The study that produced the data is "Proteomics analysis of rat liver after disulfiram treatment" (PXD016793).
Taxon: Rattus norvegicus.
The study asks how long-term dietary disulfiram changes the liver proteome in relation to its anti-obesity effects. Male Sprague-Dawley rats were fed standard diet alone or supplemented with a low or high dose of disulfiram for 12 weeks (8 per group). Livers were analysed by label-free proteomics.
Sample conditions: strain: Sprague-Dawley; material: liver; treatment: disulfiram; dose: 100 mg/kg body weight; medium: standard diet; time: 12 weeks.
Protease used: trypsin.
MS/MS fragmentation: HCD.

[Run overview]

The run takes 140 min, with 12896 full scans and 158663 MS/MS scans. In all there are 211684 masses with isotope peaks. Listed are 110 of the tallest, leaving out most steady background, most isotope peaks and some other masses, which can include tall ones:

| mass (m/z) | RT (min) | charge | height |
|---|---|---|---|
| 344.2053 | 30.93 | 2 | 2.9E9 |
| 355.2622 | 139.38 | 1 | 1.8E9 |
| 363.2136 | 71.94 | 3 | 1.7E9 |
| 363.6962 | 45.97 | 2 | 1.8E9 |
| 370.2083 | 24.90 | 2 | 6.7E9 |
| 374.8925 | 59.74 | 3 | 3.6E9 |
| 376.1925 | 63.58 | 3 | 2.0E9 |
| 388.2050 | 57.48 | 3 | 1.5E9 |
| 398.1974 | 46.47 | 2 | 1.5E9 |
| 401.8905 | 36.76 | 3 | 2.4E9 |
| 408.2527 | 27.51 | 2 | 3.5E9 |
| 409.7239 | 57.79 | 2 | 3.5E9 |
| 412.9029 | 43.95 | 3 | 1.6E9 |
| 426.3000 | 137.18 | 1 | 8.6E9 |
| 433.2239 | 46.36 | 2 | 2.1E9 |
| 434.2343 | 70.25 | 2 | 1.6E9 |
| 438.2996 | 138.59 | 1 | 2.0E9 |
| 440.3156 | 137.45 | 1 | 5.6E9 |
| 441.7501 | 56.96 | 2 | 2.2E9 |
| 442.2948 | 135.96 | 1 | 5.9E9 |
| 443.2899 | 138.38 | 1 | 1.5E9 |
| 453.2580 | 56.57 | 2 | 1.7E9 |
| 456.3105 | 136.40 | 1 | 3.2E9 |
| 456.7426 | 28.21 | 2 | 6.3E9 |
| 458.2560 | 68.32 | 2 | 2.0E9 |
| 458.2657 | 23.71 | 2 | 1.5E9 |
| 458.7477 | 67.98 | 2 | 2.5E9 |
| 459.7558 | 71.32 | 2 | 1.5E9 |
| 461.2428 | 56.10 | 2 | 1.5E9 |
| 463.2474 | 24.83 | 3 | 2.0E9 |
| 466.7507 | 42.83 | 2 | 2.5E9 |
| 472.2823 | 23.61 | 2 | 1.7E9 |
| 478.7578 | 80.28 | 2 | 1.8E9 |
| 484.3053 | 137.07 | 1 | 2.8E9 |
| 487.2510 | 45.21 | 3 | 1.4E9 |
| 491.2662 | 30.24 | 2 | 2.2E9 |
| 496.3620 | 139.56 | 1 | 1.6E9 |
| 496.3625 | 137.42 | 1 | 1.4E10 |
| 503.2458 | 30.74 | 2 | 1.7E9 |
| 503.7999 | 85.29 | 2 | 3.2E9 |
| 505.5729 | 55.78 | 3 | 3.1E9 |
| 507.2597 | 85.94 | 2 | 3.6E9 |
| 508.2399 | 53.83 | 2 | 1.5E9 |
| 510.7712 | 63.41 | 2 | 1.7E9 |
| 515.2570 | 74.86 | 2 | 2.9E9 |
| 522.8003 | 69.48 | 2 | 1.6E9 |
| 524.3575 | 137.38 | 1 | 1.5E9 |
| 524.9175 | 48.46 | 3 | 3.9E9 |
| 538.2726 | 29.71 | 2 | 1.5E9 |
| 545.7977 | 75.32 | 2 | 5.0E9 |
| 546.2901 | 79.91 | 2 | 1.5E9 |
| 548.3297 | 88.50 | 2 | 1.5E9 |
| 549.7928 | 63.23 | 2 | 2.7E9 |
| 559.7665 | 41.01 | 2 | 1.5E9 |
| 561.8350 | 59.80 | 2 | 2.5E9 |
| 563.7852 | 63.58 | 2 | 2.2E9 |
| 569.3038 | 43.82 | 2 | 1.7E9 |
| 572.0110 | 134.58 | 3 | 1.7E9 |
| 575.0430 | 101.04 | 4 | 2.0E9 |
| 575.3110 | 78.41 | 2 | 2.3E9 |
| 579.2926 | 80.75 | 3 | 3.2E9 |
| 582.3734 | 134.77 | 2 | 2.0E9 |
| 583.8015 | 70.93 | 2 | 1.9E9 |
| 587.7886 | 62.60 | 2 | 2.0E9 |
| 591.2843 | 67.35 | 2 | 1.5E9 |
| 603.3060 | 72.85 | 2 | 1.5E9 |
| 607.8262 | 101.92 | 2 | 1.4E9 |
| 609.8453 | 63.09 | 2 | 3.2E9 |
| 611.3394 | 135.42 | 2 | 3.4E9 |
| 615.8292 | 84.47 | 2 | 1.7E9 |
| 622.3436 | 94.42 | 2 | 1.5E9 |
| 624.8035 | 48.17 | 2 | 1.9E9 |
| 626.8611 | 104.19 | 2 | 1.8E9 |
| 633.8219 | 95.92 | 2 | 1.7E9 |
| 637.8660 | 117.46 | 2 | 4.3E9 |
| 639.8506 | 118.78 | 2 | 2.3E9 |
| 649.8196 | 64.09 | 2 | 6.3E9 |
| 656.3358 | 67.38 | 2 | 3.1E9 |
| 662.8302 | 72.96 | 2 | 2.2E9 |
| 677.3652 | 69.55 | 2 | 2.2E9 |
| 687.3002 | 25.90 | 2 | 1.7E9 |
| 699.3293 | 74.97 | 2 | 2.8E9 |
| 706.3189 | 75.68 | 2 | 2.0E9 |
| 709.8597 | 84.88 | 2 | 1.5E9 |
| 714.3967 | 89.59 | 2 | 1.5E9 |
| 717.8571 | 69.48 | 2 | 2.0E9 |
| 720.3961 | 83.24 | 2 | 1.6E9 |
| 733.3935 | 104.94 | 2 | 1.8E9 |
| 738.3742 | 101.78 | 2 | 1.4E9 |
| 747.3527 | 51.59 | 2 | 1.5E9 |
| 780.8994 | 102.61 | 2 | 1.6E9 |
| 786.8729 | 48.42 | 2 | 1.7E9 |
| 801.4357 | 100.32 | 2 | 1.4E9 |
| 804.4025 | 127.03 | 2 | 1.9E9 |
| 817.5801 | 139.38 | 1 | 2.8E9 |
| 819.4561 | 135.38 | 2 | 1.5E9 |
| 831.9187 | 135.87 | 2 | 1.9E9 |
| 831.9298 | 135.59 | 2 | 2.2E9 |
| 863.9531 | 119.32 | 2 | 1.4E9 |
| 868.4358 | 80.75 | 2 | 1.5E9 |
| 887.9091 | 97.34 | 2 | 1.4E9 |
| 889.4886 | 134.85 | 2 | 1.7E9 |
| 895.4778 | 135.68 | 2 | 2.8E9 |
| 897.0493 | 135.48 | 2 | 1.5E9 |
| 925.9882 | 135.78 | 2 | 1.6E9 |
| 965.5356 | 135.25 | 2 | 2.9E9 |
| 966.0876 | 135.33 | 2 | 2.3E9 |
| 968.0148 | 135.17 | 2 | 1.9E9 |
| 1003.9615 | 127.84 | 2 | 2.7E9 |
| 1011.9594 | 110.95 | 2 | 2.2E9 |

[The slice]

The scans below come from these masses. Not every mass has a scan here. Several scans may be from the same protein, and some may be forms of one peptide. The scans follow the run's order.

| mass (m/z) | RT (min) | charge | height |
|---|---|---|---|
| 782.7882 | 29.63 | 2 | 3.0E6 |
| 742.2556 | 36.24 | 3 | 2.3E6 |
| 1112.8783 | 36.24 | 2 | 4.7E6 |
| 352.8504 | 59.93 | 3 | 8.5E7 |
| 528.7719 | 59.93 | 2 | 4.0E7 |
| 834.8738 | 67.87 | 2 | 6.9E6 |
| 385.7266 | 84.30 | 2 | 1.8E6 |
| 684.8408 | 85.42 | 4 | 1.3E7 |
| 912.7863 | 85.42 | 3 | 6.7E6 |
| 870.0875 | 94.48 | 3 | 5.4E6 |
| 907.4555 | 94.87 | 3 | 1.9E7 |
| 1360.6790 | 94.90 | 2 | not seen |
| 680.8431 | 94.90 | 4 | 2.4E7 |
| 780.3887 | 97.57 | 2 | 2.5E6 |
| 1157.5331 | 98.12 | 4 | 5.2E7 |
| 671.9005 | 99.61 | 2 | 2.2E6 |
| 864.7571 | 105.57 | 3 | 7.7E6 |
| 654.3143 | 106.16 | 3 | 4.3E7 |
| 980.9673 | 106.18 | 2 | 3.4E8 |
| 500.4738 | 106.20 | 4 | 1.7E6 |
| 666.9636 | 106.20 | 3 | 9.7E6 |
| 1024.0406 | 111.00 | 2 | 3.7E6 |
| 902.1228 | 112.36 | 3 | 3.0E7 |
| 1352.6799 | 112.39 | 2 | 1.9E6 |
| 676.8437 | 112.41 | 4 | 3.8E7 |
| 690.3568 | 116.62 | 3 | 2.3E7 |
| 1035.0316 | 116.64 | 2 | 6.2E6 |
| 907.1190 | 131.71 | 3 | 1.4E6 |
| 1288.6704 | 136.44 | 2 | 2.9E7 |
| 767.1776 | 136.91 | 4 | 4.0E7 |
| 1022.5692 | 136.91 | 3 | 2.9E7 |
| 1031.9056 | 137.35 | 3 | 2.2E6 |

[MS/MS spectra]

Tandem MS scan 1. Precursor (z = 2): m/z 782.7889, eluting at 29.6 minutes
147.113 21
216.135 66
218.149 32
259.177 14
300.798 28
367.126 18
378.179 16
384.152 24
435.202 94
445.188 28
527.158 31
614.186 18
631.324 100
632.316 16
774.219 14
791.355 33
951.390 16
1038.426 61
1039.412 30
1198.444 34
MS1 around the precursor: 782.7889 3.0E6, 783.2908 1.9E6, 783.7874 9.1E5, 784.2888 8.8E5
Peak identities: y1 147.113 | b2 216.135 | y2 218.149 | b3 367.126 | y3 378.179 | y4 435.202 | b4 527.158 | b5 614.186 | y6 631.324 | b6 774.219 | y7 791.355 | y8 951.390 | y9 1038.426 | y10 1198.444
Possible sequences:
  KSC[Trioxidation]C[Carbamidomethyl]SC[Carbamidomethyl]C[Carbamidomethyl]PVGC[Carbamidomethyl]AK [85%]
From: Metallothionein-2 (Mt2, P04355)

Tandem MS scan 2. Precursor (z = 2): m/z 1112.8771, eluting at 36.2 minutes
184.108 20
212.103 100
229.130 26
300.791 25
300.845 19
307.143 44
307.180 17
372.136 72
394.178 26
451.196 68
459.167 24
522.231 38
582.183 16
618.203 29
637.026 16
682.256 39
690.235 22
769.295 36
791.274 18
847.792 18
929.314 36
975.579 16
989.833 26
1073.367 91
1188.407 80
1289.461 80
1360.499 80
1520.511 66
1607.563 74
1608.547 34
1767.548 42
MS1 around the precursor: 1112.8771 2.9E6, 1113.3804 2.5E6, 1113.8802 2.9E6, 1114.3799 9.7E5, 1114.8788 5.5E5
Peak identities: internal PN-CO 184.108 | internal PN 212.103 | y2 307.143 | y3 394.178 | y4 451.196 | internal PNC[Carbamidomethyl]S 459.167 | y5 522.231 | b5 618.203 | y6 682.256 | internal PNC[Carbamidomethyl]SC[Carbamidomethyl]A 690.235 | y7 769.295 | y8 929.314 | y18++ 989.833 | y10 1073.367 | y11 1188.407 | y12 1289.461 | y13 1360.499 | y14 1520.511 | y15 1607.563
Possible sequences:
  MDPNC[Carbamidomethyl]SC[Carbamidomethyl]ATDGSC[Carbamidomethyl]SC[Carbamidomethyl]AGSC[Carbamidomethyl]K [99%]
From: Metallothionein-2 (Mt2, P04355)

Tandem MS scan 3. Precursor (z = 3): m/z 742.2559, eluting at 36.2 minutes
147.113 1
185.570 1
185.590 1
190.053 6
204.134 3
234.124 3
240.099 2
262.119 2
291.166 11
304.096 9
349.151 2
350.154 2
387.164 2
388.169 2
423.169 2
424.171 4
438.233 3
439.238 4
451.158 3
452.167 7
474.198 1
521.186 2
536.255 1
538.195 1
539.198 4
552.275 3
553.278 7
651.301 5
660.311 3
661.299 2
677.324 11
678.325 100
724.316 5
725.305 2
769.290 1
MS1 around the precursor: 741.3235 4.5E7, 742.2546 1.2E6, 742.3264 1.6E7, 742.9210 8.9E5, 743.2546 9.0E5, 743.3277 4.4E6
Peak identities: y1 147.113 | y7 769.290
Possible sequences:
  MDPNC[Carbamidomethyl]SC[Carbamidomethyl]ATDGSC[Carbamidomethyl]SC[Carbamidomethyl]AGSC[Carbamidomethyl]K [60%]
From: Metallothionein-2 (Mt2, P04355), if the peptide is right

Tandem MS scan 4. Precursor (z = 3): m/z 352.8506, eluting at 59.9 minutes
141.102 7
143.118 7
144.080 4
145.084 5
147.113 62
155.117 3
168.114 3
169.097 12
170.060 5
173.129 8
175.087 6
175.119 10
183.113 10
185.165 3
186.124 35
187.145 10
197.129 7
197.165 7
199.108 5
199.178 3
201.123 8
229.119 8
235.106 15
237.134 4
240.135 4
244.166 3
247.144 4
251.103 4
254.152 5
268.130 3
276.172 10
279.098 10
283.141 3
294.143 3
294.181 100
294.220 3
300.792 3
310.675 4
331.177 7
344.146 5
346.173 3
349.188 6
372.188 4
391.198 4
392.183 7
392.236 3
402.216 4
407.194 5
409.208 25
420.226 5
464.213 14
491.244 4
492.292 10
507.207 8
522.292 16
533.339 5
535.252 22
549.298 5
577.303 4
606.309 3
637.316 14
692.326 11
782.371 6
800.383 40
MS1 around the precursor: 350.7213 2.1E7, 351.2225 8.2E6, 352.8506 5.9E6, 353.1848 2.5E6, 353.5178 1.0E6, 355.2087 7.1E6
Peak identities: y1 147.113 | internal GK 186.124 | internal DL-CO 201.123 | internal DL 229.119 | b3-NH3 240.135 | internal YD-CO 251.103 | b5++ 268.130 | y2-H2O 276.172 | internal YD 279.098 | y2 294.181 | internal DLD 344.146 | internal GKY 349.188 | y3-H2O 391.198 | y3-NH3 392.183 | b4-H2O 402.216 | internal KYD 407.194 | y3 409.208 | b4 420.226 | internal GKYD 464.213 | internal YDLD 507.207 | y4 522.292 | b5 535.252 | y5 637.316 | y6-H2O 782.371 | y6 800.383
Possible sequences:
  AGKYDLDFK [99%]
From: Alpha-enolase (Eno1, P04764)

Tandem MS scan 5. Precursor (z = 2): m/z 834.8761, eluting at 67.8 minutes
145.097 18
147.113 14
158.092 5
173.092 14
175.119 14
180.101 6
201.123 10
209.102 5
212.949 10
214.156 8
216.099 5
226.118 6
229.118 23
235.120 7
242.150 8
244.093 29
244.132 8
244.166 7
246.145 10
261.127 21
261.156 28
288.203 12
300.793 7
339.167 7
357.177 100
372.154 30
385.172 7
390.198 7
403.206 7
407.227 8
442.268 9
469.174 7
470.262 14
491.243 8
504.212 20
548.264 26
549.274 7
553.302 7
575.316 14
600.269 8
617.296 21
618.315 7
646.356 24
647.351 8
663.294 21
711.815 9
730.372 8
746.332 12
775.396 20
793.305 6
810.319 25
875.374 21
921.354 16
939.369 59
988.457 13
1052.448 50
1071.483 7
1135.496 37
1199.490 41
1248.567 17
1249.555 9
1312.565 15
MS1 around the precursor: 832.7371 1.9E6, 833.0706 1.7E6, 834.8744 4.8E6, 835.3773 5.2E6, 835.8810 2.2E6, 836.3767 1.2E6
Peak identities: y1 147.113 | a2 201.123 | internal QL-CO 214.156 | internal DQ-CO 216.099 | b2 229.118 | internal QL 242.150 | internal DQ 244.093 | y2-NH3 244.132 | internal LM[Oxidation] 261.127 | y2 261.156 | b3-H2O 339.167 | b3 357.177 | y3 390.198 | a4 442.268 | b4 470.262 | y4 491.243 | internal DQLM[Oxidation] 504.212 | y5 548.264 | b5-NH3 600.269 | b5 617.296 | y6 663.294 | y12-H2O++ 711.815 | b6 730.372 | y7-CH4SO 746.332 | y7-NH3 793.305 | y7 810.319 | y8-CH4SO 875.374 | y8-H2O 921.354 | y8 939.369 | b8-H2O 988.457 | y9 1052.448 | y10-CH4SO 1135.496 | y10 1199.490 | y11-CH4SO 1248.567 | y11 1312.565
Possible sequences:
  IDQLM[Oxidation]IEM[Oxidation]DGTENK [99%]
From: Alpha-enolase (Eno1, P04764)

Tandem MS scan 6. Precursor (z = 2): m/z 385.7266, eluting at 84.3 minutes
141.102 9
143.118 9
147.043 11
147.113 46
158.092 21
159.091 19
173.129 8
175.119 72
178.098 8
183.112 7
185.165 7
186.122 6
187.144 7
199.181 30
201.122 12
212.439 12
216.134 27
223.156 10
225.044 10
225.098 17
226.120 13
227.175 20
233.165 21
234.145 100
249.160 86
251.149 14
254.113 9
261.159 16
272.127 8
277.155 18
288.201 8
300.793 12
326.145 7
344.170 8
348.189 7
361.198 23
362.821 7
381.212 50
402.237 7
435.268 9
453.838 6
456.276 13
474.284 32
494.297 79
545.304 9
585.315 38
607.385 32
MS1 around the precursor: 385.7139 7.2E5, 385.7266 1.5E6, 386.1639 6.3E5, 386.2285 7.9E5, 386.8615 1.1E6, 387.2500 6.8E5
Peak identities: -
Possible sequences: no confident match

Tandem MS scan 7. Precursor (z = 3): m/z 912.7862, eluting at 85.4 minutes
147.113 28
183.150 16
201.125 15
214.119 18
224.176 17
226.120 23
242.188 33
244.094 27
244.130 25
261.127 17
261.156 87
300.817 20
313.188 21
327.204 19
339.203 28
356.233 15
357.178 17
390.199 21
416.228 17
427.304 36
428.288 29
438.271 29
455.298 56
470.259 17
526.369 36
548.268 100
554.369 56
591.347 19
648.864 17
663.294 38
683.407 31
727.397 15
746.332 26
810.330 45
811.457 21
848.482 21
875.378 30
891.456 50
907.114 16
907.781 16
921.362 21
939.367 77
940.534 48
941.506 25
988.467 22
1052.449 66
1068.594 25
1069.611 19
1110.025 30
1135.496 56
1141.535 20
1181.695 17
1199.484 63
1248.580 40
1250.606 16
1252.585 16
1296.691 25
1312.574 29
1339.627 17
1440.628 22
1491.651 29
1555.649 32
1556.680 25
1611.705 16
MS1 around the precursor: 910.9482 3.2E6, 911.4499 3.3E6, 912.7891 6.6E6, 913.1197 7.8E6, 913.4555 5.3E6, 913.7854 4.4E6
Compared with scan 5, the neutral mass is about 1067.60 Da heavier. Shared peaks include that scan's y3, y5, y6, y7, y8, y9, y10 and y11. Shifted by that mass: that scan's b2 to 1296.691 (b11 here).
Peak identities: y1 147.113 | internal NV 214.119 | b2-H2O 224.176 | b2 242.188 | internal DQ 244.094 | y2-NH3 244.130 | internal LM[Oxidation] 261.127 | y2 261.156 | internal NVV 313.188 | internal LNV 327.204 | b3-NH3 339.203 | b3 356.233 | internal VEQ 357.178 | y3 390.199 | a4 427.304 | b4-NH3 438.271 | b4 455.298 | internal IDQL 470.259 | a5 526.369 | y5 548.268 | b5 554.369 | b10++ 591.347 | b11++ 648.864 | y6 663.294 | b6 683.407 | y7-CH4SO 746.332 | y7 810.330 | b7 811.457 | y8-CH4SO 875.378 | parent-CH4SO+++ 891.456 | parent-NH3+++ 907.114 | y8-H2O 921.362 | y8 939.367 | y9 1052.449 | b9 1068.594 | y10-CH4SO 1135.496 | y19++ 1141.535 | b10 1181.695 | y10 1199.484 | y11-CH4SO 1248.580 | b11 1296.691 | y11 1312.574 | y12 1440.628 | y13 1555.649
Possible sequences:
  KLNVVEQEKIDQLM[Oxidation]IEM[Oxidation]DGTENK [99%]
From: Alpha-enolase (Eno1, P04764)

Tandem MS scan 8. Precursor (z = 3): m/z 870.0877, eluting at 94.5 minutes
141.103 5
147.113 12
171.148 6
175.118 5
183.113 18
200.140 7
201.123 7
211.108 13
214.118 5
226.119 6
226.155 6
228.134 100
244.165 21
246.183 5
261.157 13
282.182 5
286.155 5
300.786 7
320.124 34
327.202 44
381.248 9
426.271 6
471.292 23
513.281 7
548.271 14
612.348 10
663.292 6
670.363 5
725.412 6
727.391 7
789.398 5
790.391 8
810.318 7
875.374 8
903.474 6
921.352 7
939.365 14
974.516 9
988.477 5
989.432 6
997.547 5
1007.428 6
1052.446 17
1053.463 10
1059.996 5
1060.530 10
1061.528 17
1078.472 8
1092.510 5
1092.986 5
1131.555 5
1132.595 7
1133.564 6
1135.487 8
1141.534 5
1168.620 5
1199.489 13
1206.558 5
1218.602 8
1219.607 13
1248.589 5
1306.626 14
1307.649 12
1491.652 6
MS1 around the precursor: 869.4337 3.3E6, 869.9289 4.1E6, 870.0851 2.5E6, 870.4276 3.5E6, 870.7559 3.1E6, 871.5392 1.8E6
Against scan 7, this peptide measures about 128.10 Da lighter. The peaks in common include that scan's y2, y5, y6, y7, y8, y9, y10 and y19++. Moved by the same mass: scan 7's b3 to 228.134 (b2 here), b4 to 327.202 (b3 here), b5 to 426.271 (b4 here), b11 to 1168.620 (b10 here).
Peak identities: y1 147.113 | a2 200.140 | b2-NH3 211.108 | internal NV 214.118 | b2 228.134 | y2 261.157 | b3 327.202 | b4 426.271 | y5 548.271 | y6 663.292 | y7 810.318 | y8-CH4SO 875.374 | y8-H2O 921.352 | y8 939.365 | y9 1052.446 | y10-CH4SO 1135.487 | y19++ 1141.534 | b10 1168.620 | y10 1199.489
Possible sequences:
  LNVVEQEKIDQLM[Oxidation]IEM[Oxidation]DGTENK [99%]
From: Alpha-enolase (Eno1, P04764)

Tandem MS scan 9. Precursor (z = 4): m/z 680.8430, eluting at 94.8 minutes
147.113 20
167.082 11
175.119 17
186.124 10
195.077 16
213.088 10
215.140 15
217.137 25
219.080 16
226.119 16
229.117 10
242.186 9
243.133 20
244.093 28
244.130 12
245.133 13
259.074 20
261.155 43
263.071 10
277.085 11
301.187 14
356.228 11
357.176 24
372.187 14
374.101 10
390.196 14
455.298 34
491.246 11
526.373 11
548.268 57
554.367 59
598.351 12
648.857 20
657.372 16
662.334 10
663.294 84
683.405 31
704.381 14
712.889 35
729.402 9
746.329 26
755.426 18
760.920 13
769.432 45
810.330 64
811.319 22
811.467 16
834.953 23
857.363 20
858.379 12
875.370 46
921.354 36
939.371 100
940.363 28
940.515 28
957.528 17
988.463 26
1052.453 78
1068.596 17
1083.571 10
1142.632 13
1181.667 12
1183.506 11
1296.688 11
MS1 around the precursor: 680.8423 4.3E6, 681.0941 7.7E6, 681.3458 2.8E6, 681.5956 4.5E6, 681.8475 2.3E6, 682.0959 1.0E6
Relative to scan 7, this peptide measures about 15.99 Da lighter. Shared peaks include scan 7's y1, y2, y3, y5, y6, y7, y8 and y9. Moved by the same mass: that scan's y10 to 1183.506.
Peak identities: y1 147.113 | internal IE-CO 215.140 | internal LM-CO 217.137 | internal VE 229.117 | b2 242.186 | internal IE 243.133 | internal DQ 244.093 | y2-NH3 244.130 | internal LM 245.133 | internal EM[Oxidation]-H2O 259.074 | y2 261.155 | internal M[Oxidation]D 263.071 | internal EM[Oxidation] 277.085 | b3 356.228 | internal VEQ 357.176 | y3-H2O 372.187 | y3 390.196 | b4 455.298 | y4 491.246 | a5 526.373 | y5 548.268 | b5 554.367 | b11++ 648.857 | y6 663.294 | b6 683.405 | b12-NH3++ 704.381 | b12++ 712.889 | y7-CH4SO 746.329 | b13-NH3++ 760.920 | b13++ 769.432 | y7 810.330 | b7 811.467 | b14++ 834.953 | y8-CH4SO 875.370 | y8-H2O 921.354 | y8 939.371 | b8 940.515 | y9-CH4SO 988.463 | y9 1052.453 | b9 1068.596 | y10 1183.506
Possible sequences:
  KLNVVEQEKIDQLMIEM[Oxidation]DGTENK [99%]
From: Alpha-enolase (Eno1, P04764)

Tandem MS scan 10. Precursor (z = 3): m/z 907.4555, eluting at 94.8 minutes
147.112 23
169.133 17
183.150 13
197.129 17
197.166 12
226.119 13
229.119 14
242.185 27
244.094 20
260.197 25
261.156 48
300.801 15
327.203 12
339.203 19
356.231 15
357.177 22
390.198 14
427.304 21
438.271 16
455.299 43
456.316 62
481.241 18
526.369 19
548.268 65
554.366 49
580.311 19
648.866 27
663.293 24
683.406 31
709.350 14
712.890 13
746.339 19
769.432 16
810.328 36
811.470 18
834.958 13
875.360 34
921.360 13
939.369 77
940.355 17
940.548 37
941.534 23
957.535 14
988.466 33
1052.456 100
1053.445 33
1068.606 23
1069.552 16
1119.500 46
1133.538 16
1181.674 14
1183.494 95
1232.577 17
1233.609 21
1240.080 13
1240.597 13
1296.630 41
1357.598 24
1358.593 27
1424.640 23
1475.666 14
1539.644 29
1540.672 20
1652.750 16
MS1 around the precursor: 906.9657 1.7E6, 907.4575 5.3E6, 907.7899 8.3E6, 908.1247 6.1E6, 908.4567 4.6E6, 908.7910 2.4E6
Same neutral mass as scan 9, in a different charge state and at about the same time. Shared peaks include that scan's y2, y3, y5, y6, y7, y8, y9 and y10.
Peak identities: y1 147.112 | internal VE 229.119 | b2 242.185 | internal DQ 244.094 | y2 261.156 | internal LNV 327.203 | b3-NH3 339.203 | b3 356.231 | internal VEQ 357.177 | y3 390.198 | a4 427.304 | b4-NH3 438.271 | b4 455.299 | a5 526.369 | y5 548.268 | b5 554.366 | b11++ 648.866 | y6 663.293 | b6 683.406 | b12++ 712.890 | b13++ 769.432 | y7 810.328 | b7 811.470 | b14++ 834.958 | y8-H2O 921.360 | y8 939.369 | y9 1052.456 | b9 1068.606 | y10-CH4SO 1119.500 | y19++ 1133.538 | b10 1181.674 | y10 1183.494 | y11-CH4SO 1232.577 | y21++ 1240.080 | y22++ 1296.630 | y12 1424.640 | y13-CH4SO 1475.666 | y14 1652.750
Possible sequences:
  KLNVVEQEKIDQLMIEM[Oxidation]DGTENK [99%]
From: Alpha-enolase (Eno1, P04764)
Probably co-isolated: ITEHVEAAM[Oxidation]EMVPVLK [z=2] - y2 260.197 | y4 456.316 | b4 481.241 | b5 580.311 | b6 709.350

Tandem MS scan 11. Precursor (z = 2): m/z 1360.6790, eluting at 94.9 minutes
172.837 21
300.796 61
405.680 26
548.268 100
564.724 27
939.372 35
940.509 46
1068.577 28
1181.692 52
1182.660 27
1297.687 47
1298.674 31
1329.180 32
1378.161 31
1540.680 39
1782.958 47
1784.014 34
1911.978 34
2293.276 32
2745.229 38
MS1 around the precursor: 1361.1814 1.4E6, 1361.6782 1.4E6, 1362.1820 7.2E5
The same neutral mass as scan 9, at another charge and at about the same time. Recurring here: scan 9's b8, y5 and y8.
Peak identities: y5 548.268 | y8 939.372 | b8 940.509 | b10 1181.692
Possible sequences:
  KLNVVEQEKIDQLMIEM[Oxidation]DGTENK [55%]
  KLNVVEQEKIDQLM[Oxidation]IEMDGTENK [5%]
Positional isomers that this scan does not fully resolve.
From: Alpha-enolase (Eno1, P04764), if the peptide is right

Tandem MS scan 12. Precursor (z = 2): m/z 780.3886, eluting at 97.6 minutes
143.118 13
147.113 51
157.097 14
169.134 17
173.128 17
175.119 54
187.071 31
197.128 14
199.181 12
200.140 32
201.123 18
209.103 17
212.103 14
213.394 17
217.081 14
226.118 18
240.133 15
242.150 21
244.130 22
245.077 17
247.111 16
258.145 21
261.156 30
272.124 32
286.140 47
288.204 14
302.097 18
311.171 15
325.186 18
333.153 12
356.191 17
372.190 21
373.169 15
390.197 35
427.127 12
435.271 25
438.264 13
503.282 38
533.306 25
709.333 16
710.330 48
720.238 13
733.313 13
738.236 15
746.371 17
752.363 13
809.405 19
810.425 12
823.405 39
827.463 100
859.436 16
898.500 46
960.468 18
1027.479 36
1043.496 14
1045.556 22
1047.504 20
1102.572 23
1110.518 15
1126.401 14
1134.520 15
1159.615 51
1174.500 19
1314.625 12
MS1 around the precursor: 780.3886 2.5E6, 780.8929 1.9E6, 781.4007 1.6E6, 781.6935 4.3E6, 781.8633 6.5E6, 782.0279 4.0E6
Peak identities: y1 147.113 | b2 157.097 | a3 244.130 | y2 261.156 | b3 272.124 | internal GDE 302.097 | internal PNI 325.186 | internal GGFA 333.153 | y3-H2O 372.190 | y3-NH3 373.169 | y3 390.197 | y4 503.282 | b8 733.313 | y7 827.463 | y8 898.500 | y11 1159.615
Possible sequences:
  VGDEGGFAPNILENK [99%]
From: Alpha-enolase (Eno1, P04764)

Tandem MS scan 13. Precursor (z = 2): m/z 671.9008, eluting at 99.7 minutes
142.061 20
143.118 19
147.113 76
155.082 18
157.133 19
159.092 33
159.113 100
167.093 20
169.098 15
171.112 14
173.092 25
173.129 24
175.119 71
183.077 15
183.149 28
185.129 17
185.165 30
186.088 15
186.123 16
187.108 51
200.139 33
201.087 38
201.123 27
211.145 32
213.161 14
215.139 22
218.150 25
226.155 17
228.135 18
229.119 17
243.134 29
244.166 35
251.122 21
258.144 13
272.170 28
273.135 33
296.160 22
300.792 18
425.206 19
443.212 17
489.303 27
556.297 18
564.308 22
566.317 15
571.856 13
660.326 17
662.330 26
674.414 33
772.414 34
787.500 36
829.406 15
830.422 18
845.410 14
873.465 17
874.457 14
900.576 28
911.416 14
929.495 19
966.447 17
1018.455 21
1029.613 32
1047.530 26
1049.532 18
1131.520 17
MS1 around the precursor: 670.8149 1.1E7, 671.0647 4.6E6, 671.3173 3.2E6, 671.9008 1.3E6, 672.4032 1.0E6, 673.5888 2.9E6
Peak identities: y1 147.113 | a2 173.092 | b2-H2O 183.077 | y2-H2O 200.139 | b2 201.087 | y2-NH3 201.123 | y2 218.150 | b3-H2O 296.160 | b4-H2O 425.206 | b4 443.212 | y5 489.303 | b5 556.297 | y10++ 571.856 | y6 674.414 | y7 787.500 | y8 900.576 | y9 1029.613
Possible sequences:
  EALELLK[Carbamidomethyl]SAIAK [90%]
From: Alpha-enolase (Eno1, P04764)

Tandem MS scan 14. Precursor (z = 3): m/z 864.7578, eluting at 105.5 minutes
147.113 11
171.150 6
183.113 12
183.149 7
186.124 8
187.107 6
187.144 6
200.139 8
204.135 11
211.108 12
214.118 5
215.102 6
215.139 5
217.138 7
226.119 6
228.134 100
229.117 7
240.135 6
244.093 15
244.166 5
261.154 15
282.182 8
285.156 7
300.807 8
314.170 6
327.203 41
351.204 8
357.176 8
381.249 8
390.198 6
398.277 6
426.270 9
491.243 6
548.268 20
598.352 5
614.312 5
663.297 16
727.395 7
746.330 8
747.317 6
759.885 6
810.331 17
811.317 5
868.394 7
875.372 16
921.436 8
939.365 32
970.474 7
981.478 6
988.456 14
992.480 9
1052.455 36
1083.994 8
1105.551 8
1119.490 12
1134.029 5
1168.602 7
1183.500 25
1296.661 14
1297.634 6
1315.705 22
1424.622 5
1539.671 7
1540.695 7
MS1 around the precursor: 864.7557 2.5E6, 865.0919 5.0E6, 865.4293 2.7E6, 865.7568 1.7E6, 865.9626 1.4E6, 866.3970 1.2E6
Relative to scan 8, the neutral mass is about 15.99 Da lighter. Recurring here: scan 8's b10, y1, y2, y5, y6, y7, y8 and y9. Moved by the same mass: scan 8's y10 to 1183.500.
Peak identities: y1 147.113 | internal NV-CO 186.124 | a2 200.139 | b2-NH3 211.108 | internal NV 214.118 | b2 228.134 | internal VE 229.117 | internal DQ 244.093 | y2 261.154 | b3 327.203 | internal VEQ 357.176 | y3 390.198 | a4 398.277 | b4 426.270 | y4 491.243 | y5 548.268 | y6 663.297 | y7-CH4SO 746.330 | y7 810.331 | y8-CH4SO 875.372 | y8 939.365 | y9-CH4SO 988.456 | y9 1052.455 | y18++ 1083.994 | y10-CH4SO 1119.490 | b10 1168.602 | y10 1183.500 | b11 1296.661 | y12 1424.622 | y13 1539.671
Possible sequences:
  LNVVEQEKIDQLMIEM[Oxidation]DGTENK [99%]
From: Alpha-enolase (Eno1, P04764)
Probably co-isolated: VANEPILAFTQGSPER [z=2] - b3 285.156 | y8 921.436 | y9 992.480 | y12 1315.705

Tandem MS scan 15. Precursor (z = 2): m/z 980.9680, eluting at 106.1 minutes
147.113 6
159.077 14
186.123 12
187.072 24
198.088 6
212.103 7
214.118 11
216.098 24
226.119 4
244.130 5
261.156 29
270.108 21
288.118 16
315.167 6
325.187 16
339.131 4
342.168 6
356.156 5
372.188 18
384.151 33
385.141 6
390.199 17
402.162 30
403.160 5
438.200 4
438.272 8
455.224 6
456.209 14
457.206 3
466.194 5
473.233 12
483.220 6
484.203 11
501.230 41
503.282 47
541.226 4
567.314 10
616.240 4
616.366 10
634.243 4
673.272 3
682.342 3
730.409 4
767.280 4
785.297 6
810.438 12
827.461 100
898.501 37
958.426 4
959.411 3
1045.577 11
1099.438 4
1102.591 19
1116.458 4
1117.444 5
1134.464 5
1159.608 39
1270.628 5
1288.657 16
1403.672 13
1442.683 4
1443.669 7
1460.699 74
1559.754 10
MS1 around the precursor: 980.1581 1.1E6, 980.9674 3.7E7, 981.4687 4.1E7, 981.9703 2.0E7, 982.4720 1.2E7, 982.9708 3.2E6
Against scan 12, this peptide measures about 401.16 Da heavier. Shared peaks include scan 12's y1, y2, y3, y4, y7, y8 and y11. Moved by the same mass: that scan's b3 to 673.272 (b7 here), b8 to 1134.464 (b12 here).
Peak identities: y1 147.113 | a2 159.077 | internal NV-CO 186.123 | b2 187.072 | internal TN-H2O 198.088 | internal PN 212.103 | internal NV 214.118 | internal TN 216.098 | y2-NH3 244.130 | y2 261.156 | b3-H2O 270.108 | b3 288.118 | internal TNV 315.167 | internal PNI 325.187 | y3-H2O 372.188 | b4-H2O 384.151 | b4-NH3 385.141 | y3 390.199 | b4 402.162 | internal PNIL 438.272 | a5 473.233 | b5-H2O 483.220 | b5-NH3 484.203 | b5 501.230 | y4 503.282 | b6-NH3 541.226 | internal PNILE 567.314 | y5 616.366 | b7 673.272 | y6 730.409 | b8-NH3 785.297 | y7-NH3 810.438 | y7 827.461 | y8 898.501 | y9 1045.577 | y10 1102.591 | b12-H2O 1116.458 | b12-NH3 1117.444 | b12 1134.464 | y11 1159.608 | y12-H2O 1270.628 | y12 1288.657 | y13 1403.672 | y14-H2O 1442.683 | y14-NH3 1443.669 | y14 1460.699 | y15 1559.754
Possible sequences:
  DATNVGDEGGFAPNILENK [99%]
From: Alpha-enolase (Eno1, P04764)

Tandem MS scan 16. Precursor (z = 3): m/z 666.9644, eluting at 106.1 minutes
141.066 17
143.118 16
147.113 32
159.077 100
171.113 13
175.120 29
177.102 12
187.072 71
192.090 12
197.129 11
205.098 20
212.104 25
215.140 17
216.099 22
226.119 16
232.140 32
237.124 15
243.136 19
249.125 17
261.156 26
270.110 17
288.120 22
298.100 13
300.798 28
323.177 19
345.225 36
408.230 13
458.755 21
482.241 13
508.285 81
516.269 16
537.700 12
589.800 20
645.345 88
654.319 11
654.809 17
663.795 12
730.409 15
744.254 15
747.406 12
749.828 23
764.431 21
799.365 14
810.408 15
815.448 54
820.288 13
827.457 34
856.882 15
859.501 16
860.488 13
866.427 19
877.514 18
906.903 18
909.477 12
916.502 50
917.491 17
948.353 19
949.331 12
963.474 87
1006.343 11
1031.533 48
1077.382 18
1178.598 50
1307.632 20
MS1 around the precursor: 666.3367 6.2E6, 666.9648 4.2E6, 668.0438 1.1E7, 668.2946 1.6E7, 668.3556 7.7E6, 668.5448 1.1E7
Against scan 15, this peptide measures about 37.95 Da heavier. Shared peaks include scan 15's b2, b3, y1, y2, y6 and y7.
Peak identities: y1 147.113 | a2 159.077 | b2 187.072 | y4-H2O++ 243.136 | y2 261.156 | b3-H2O 270.110 | b3 288.120 | y12-H2O++ 654.809 | y12++ 663.795 | y6 730.409 | y14++ 749.828 | y15++ 799.365 | y7 827.457 | y17++ 906.903
Possible sequences:
  DATNVGDEGGFAPNILENK and a potassium ion in place of a proton (+37.956 Da), position not fixed by the fragments [90%]
From: Alpha-enolase (Eno1, P04764)

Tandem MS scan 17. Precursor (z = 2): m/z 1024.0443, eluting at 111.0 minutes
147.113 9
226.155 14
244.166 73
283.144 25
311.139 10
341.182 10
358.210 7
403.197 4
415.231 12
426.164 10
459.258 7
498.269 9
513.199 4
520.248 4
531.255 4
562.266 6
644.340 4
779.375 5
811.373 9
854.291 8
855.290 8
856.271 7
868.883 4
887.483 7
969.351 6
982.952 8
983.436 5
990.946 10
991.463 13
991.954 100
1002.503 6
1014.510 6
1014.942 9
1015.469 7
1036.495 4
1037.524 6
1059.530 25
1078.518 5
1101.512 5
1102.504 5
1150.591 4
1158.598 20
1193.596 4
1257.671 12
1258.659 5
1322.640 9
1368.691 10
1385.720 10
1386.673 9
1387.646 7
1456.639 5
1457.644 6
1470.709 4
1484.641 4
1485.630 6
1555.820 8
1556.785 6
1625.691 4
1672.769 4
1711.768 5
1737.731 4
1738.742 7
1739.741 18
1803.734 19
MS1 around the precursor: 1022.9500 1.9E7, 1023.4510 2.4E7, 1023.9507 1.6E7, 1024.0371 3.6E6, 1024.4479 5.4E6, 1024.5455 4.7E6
Peak identities: y1 147.113 | y2-H2O 226.155 | y2 244.166 | y3-NH3 341.182 | y3 358.210 | b4-H2O 403.197 | y4 459.258 | b6-H2O 531.255 | b7-H2O 644.340 | y8 887.483 | y9 1002.503 | y10 1059.530 | y11 1158.598 | y12 1257.671 | y13-NH3 1368.691 | y13 1385.720 | y15 1555.820
Possible sequences:
  FTATAGIQVVGDDLTVTNPK [99%]
From: Alpha-enolase (Eno1, P04764)

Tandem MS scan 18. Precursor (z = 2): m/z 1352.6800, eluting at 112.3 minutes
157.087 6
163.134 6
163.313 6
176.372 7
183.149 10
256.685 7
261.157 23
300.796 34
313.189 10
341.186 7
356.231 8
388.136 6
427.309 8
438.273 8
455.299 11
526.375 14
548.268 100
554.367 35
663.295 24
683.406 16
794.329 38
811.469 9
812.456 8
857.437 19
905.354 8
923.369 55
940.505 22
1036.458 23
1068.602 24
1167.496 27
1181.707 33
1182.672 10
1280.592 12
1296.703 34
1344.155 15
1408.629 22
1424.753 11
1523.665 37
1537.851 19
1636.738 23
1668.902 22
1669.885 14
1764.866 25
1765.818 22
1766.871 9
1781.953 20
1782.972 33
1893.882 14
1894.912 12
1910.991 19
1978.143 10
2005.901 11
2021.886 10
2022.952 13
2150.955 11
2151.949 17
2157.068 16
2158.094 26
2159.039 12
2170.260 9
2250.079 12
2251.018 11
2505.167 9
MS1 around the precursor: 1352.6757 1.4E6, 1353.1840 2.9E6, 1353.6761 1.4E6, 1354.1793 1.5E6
Against scan 9, this peptide measures about 16.00 Da lighter. The peaks in common include scan 9's b5, b6, b7, b8, b9, y2, y5 and y6. Moved by the same mass: scan 9's y7 to 794.329, y8 to 923.369, y9 to 1036.458, y10 to 1167.496.
Peak identities: y2 261.157 | internal NVV 313.189 | b3 356.231 | b4-NH3 438.273 | b4 455.299 | y5 548.268 | b5 554.367 | y6 663.295 | b6 683.406 | y7 794.329 | b7 811.469 | y8-H2O 905.354 | y8 923.369 | b8 940.505 | y9 1036.458 | b9 1068.602 | y10 1167.496 | b10 1181.707 | y11 1280.592 | b11 1296.703 | parent-NH3++ 1344.155 | y12 1408.629 | b12 1424.753 | y13 1523.665 | b13 1537.851 | y14 1636.738 | b14 1668.902 | y15 1764.866 | b15 1781.953 | y16 1893.882 | b16 1910.991 | y18 2150.955 | y18 isotope 2151.949 | b18 2157.068 | y19 2250.079
Possible sequences:
  KLNVVEQEKIDQLMIEMDGTENK [99%]
From: Alpha-enolase (Eno1, P04764)

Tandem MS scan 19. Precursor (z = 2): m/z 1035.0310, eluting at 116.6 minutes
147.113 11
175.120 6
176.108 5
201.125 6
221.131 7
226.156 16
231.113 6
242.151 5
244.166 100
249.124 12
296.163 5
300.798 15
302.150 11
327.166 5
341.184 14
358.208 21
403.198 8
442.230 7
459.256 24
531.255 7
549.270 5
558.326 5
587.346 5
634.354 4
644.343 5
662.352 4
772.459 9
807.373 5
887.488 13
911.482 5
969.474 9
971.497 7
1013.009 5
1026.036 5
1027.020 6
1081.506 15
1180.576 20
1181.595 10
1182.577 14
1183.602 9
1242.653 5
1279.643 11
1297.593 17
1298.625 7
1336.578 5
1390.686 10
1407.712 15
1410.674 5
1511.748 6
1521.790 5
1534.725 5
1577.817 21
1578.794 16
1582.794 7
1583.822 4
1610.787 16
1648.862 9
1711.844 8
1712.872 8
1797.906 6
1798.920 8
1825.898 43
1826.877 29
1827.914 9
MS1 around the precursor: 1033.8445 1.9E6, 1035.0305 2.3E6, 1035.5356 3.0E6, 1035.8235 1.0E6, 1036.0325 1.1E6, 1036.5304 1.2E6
Relative to scan 17, this peptide measures about 21.97 Da heavier. Shared peaks include that scan's y1, y2, y3, y4 and y8. Shifted by that mass: scan 17's y10 to 1081.506, y11 to 1180.576, y12 to 1279.643, y13 to 1407.712, y15 to 1577.817.
Peak identities: y1 147.113 | internal TV 201.125 | a2 221.131 | y2-H2O 226.156 | b2-H2O 231.113 | internal IQ 242.151 | y2 244.166 | b2 249.124 | b3-H2O 302.150 | y3-NH3 341.184 | y3 358.208 | b4-H2O 403.198 | y4-NH3 442.230 | y4 459.256 | b6-H2O 531.255 | b6 549.270 | y5 558.326 | a7 634.354 | b7-H2O 644.343 | b7 662.352 | y7 772.459 | y8 887.488 | parent-H2O++ 1026.036 | y10 1081.506 | y11 1180.576 | b12 1182.577 | y12 1279.643 | b13 1297.593 | y13-NH3 1390.686 | y13 1407.712 | b14 1410.674 | b15 1511.748 | y15 1577.817 | b16 1610.787 | y16 1648.862 | b17 1711.844 | a18 1797.906 | a18 isotope 1798.920 | b18 1825.898
Possible sequences:
  FTATAGIQVVGDDLTVTNPK with a sodium ion in place of a proton (+21.982 Da) (unlocalised) [90%]
From: Alpha-enolase (Eno1, P04764)

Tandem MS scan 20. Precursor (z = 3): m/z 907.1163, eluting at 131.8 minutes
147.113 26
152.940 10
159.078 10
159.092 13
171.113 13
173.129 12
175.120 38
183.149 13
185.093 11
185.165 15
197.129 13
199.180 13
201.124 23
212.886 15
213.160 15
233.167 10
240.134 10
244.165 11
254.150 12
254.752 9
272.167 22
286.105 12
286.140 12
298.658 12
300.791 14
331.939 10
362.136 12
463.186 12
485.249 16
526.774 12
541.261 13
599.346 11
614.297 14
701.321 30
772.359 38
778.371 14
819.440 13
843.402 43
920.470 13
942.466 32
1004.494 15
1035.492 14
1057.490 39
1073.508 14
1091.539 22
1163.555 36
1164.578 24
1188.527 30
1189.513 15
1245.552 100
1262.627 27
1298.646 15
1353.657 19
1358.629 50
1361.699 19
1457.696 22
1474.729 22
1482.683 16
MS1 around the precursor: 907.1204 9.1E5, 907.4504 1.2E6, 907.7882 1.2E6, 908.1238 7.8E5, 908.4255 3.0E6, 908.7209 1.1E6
Peak identities: b2 159.078 | internal IG 171.113 | y1 175.120 | internal VI-CO 185.165 | internal VI 213.160 | a3 244.165 | b3-H2O 254.150 | internal DVA 286.140 | y3 485.249 | b6 599.346 | y4 614.297 | y5 701.321 | y6 772.359 | b8 819.440 | y7 843.402 | b9 920.470 | y8 942.466 | b10 1035.492 | y9 1057.490 | b11 1163.555 | y10 1188.527 | y11 1245.552 | b12 1262.627 | y12 1358.629 | b13 1361.699 | y13 1457.696
Possible sequences:
  SAIAK[Carbamidomethyl]AGYTDQVVIGMDVAASEFYR [70%]
From: Alpha-enolase (Eno1, P04764), if the peptide is right

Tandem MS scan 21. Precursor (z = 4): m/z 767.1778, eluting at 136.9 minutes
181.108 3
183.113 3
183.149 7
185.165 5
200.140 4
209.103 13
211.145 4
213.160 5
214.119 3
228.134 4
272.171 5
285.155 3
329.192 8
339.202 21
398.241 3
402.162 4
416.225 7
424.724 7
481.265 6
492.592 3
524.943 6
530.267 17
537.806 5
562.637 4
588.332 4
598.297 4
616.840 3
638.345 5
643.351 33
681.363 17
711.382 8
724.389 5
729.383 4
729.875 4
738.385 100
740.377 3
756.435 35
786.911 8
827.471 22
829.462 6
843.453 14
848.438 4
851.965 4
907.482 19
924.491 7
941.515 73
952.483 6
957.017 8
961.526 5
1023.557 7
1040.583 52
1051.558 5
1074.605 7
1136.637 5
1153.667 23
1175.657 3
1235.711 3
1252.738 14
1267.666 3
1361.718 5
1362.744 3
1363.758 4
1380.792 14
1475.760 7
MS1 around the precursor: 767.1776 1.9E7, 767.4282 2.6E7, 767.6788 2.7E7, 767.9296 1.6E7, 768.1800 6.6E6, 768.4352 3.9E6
Peak identities: a2 181.108 | internal PL-CO 183.149 | internal VL-CO 185.165 | internal QV-CO 200.140 | b2 209.103 | internal PL 211.145 | internal VL 213.160 | internal VN 214.119 | internal QV 228.134 | y2 272.171 | internal VNA 285.155 | y3 329.192 | internal PLQ 339.202 | internal LVNA 398.241 | internal TGEN 402.162 | y4 416.225 | b7++ 424.724 | b8++ 481.265 | b13+++ 492.592 | b14+++ 524.943 | y5 530.267 | b9++ 537.806 | b15+++ 562.637 | b10++ 588.332 | b5 598.297 | b11++ 616.840 | b17+++ 638.345 | y6 643.351 | b12++ 681.363 | b6 711.382 | b13-H2O++ 729.383 | b13-NH3++ 729.875 | b13++ 738.385 | y7 756.435 | b14++ 786.911 | y8 827.471 | b15++ 843.453 | b7 848.438 | b16++ 907.482 | y9-NH3 924.491 | y9 941.515 | b17++ 957.017 | b8 961.526 | y10-NH3 1023.557 | y10 1040.583 | b9 1074.605 | y11-NH3 1136.637 | y11 1153.667 | b10 1175.657 | y12-NH3 1235.711 | y12 1252.738 | b12 1361.718 | y13-NH3 1363.758 | y13 1380.792 | b13 1475.760
Possible sequences:
  HAFEIIHLLTGENPLQVLVNAIINSGPR [99%]
From: Small ribosomal subunit protein uS7 (Rps5, P24050)

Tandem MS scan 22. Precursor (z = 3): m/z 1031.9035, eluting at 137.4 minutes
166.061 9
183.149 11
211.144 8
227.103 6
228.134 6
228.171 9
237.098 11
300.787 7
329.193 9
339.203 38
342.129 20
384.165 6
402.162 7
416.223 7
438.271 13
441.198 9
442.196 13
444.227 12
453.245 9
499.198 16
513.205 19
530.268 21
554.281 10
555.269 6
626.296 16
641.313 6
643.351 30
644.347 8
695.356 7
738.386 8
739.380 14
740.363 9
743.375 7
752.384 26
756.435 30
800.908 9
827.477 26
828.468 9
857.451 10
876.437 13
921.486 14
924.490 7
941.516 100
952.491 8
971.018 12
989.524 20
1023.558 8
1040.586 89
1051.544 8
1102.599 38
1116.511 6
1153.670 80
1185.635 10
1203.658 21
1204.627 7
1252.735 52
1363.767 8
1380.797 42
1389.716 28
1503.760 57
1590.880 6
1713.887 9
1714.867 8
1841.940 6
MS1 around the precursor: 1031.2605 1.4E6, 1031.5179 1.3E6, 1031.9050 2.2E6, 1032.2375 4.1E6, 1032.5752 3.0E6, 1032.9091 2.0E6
Compared with scan 21, the neutral mass is about 28.01 Da heavier. Recurring here: that scan's y6, y7, y8, y9, y10, y11, y12 and y13. Shifted by that mass: scan 21's b5 to 626.296, b6 to 739.380, b7 to 876.437, b8 to 989.524, b9 to 1102.599.
Peak identities: b1 166.061 | internal PL-CO 183.149 | internal PL 211.144 | internal QV 228.134 | b2 237.098 | y3 329.193 | internal PLQ 339.203 | b3 384.165 | internal TGEN 402.162 | y4 416.223 | internal PLQV 438.271 | internal NPLQ 453.245 | b4 513.205 | y5 530.268 | b5 626.296 | y6 643.351 | b12++ 695.356 | b6 739.380 | b13-H2O++ 743.375 | b13++ 752.384 | y7 756.435 | b14++ 800.908 | y8 827.477 | b15++ 857.451 | b7 876.437 | b16++ 921.486 | y9-NH3 924.490 | y9 941.516 | b17++ 971.018 | b8 989.524 | y10-NH3 1023.558 | y10 1040.586 | b9 1102.599 | y11 1153.670 | b10-H2O 1185.635 | b10 1203.658 | y12 1252.735 | y13-NH3 1363.767 | y13 1380.797 | b12 1389.716 | b13 1503.760 | b15 1713.887 | b16 1841.940
Possible sequences:
  [Formyl]-HAFEIIHLLTGENPLQVLVNAIINSGPR [70%]
From: Small ribosomal subunit protein uS7 (Rps5, P24050), if the peptide is right

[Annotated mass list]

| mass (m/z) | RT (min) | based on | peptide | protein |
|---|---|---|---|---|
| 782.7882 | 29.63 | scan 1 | KSC[Trioxidation]C[Carbamidomethyl]SC[Carbamidomethyl]C[Carbamidomethyl]PVGC[Carbamidomethyl]AK | Mt2 |
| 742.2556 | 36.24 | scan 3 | MDPNC[Carbamidomethyl]SC[Carbamidomethyl]ATDGSC[Carbamidomethyl]SC[Carbamidomethyl]AGSC[Carbamidomethyl]K (uncertain) | Mt2, if the peptide is right |
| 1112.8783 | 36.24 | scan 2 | MDPNC[Carbamidomethyl]SC[Carbamidomethyl]ATDGSC[Carbamidomethyl]SC[Carbamidomethyl]AGSC[Carbamidomethyl]K | Mt2 |
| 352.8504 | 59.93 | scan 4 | AGKYDLDFK | Eno1 |
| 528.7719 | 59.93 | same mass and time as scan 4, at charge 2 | AGKYDLDFK | Eno1 |
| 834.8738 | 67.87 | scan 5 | IDQLM[Oxidation]IEM[Oxidation]DGTENK | Eno1 |
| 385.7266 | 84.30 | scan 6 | unassigned | - |
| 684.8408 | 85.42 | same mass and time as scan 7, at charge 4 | KLNVVEQEKIDQLM[Oxidation]IEM[Oxidation]DGTENK | Eno1 |
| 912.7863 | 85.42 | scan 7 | KLNVVEQEKIDQLM[Oxidation]IEM[Oxidation]DGTENK | Eno1 |
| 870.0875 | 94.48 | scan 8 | LNVVEQEKIDQLM[Oxidation]IEM[Oxidation]DGTENK | Eno1 |
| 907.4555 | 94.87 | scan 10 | KLNVVEQEKIDQLMIEM[Oxidation]DGTENK | Eno1 |
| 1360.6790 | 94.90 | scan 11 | KLNVVEQEKIDQLMIEM[Oxidation]DGTENK (uncertain) | Eno1, if the peptide is right |
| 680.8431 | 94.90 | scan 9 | KLNVVEQEKIDQLMIEM[Oxidation]DGTENK | Eno1 |
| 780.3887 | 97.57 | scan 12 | VGDEGGFAPNILENK | Eno1 |
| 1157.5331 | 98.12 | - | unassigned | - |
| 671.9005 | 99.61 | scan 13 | EALELLK[Carbamidomethyl]SAIAK | Eno1 |
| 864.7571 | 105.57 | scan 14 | LNVVEQEKIDQLMIEM[Oxidation]DGTENK | Eno1 |
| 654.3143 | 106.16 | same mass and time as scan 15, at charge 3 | DATNVGDEGGFAPNILENK | Eno1 |
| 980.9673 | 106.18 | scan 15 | DATNVGDEGGFAPNILENK | Eno1 |
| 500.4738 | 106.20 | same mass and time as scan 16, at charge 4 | DATNVGDEGGFAPNILENK with a potassium ion in place of a proton (+37.956 Da) (unlocalised) | Eno1 |
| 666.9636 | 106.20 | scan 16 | DATNVGDEGGFAPNILENK plus a potassium ion in place of a proton (+37.956 Da), site not determined | Eno1 |
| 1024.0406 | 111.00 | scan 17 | FTATAGIQVVGDDLTVTNPK | Eno1 |
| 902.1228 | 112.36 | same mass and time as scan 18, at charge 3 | KLNVVEQEKIDQLMIEMDGTENK | Eno1 |
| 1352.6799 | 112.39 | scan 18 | KLNVVEQEKIDQLMIEMDGTENK | Eno1 |
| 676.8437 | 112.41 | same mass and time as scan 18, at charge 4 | KLNVVEQEKIDQLMIEMDGTENK | Eno1 |
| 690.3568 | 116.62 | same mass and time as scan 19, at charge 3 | FTATAGIQVVGDDLTVTNPK plus a sodium ion in place of a proton (+21.982 Da), site not determined | Eno1 |
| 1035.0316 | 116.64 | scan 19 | FTATAGIQVVGDDLTVTNPK with a sodium ion in place of a proton (+21.982 Da); the site is not settled | Eno1 |
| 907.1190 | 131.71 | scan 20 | SAIAK[Carbamidomethyl]AGYTDQVVIGMDVAASEFYR (uncertain) | Eno1, if the peptide is right |
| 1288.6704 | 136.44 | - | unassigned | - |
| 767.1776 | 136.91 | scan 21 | HAFEIIHLLTGENPLQVLVNAIINSGPR | Rps5 |
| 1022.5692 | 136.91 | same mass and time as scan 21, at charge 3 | HAFEIIHLLTGENPLQVLVNAIINSGPR | Rps5 |
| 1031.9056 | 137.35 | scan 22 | [Formyl]-HAFEIIHLLTGENPLQVLVNAIINSGPR (uncertain) | Rps5, if the peptide is right |

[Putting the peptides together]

- Scans 1 and 2: 2 peptides of Metallothionein-2 (Mt2, P04355). These scans cover residues 1-20 and 31-43 of its 61 residues. Scan 3 may belong here too.
- Scans 4, 5, 7, 8, 9, 10, 12, 13, 14, 15, 16, 17, 18 and 19: 8 peptides of Alpha-enolase (Eno1, P04764). These scans cover residues 81-103, 203-233, 254-262 and 307-326 of its 434 residues. Scans 11 and 20 may belong here too.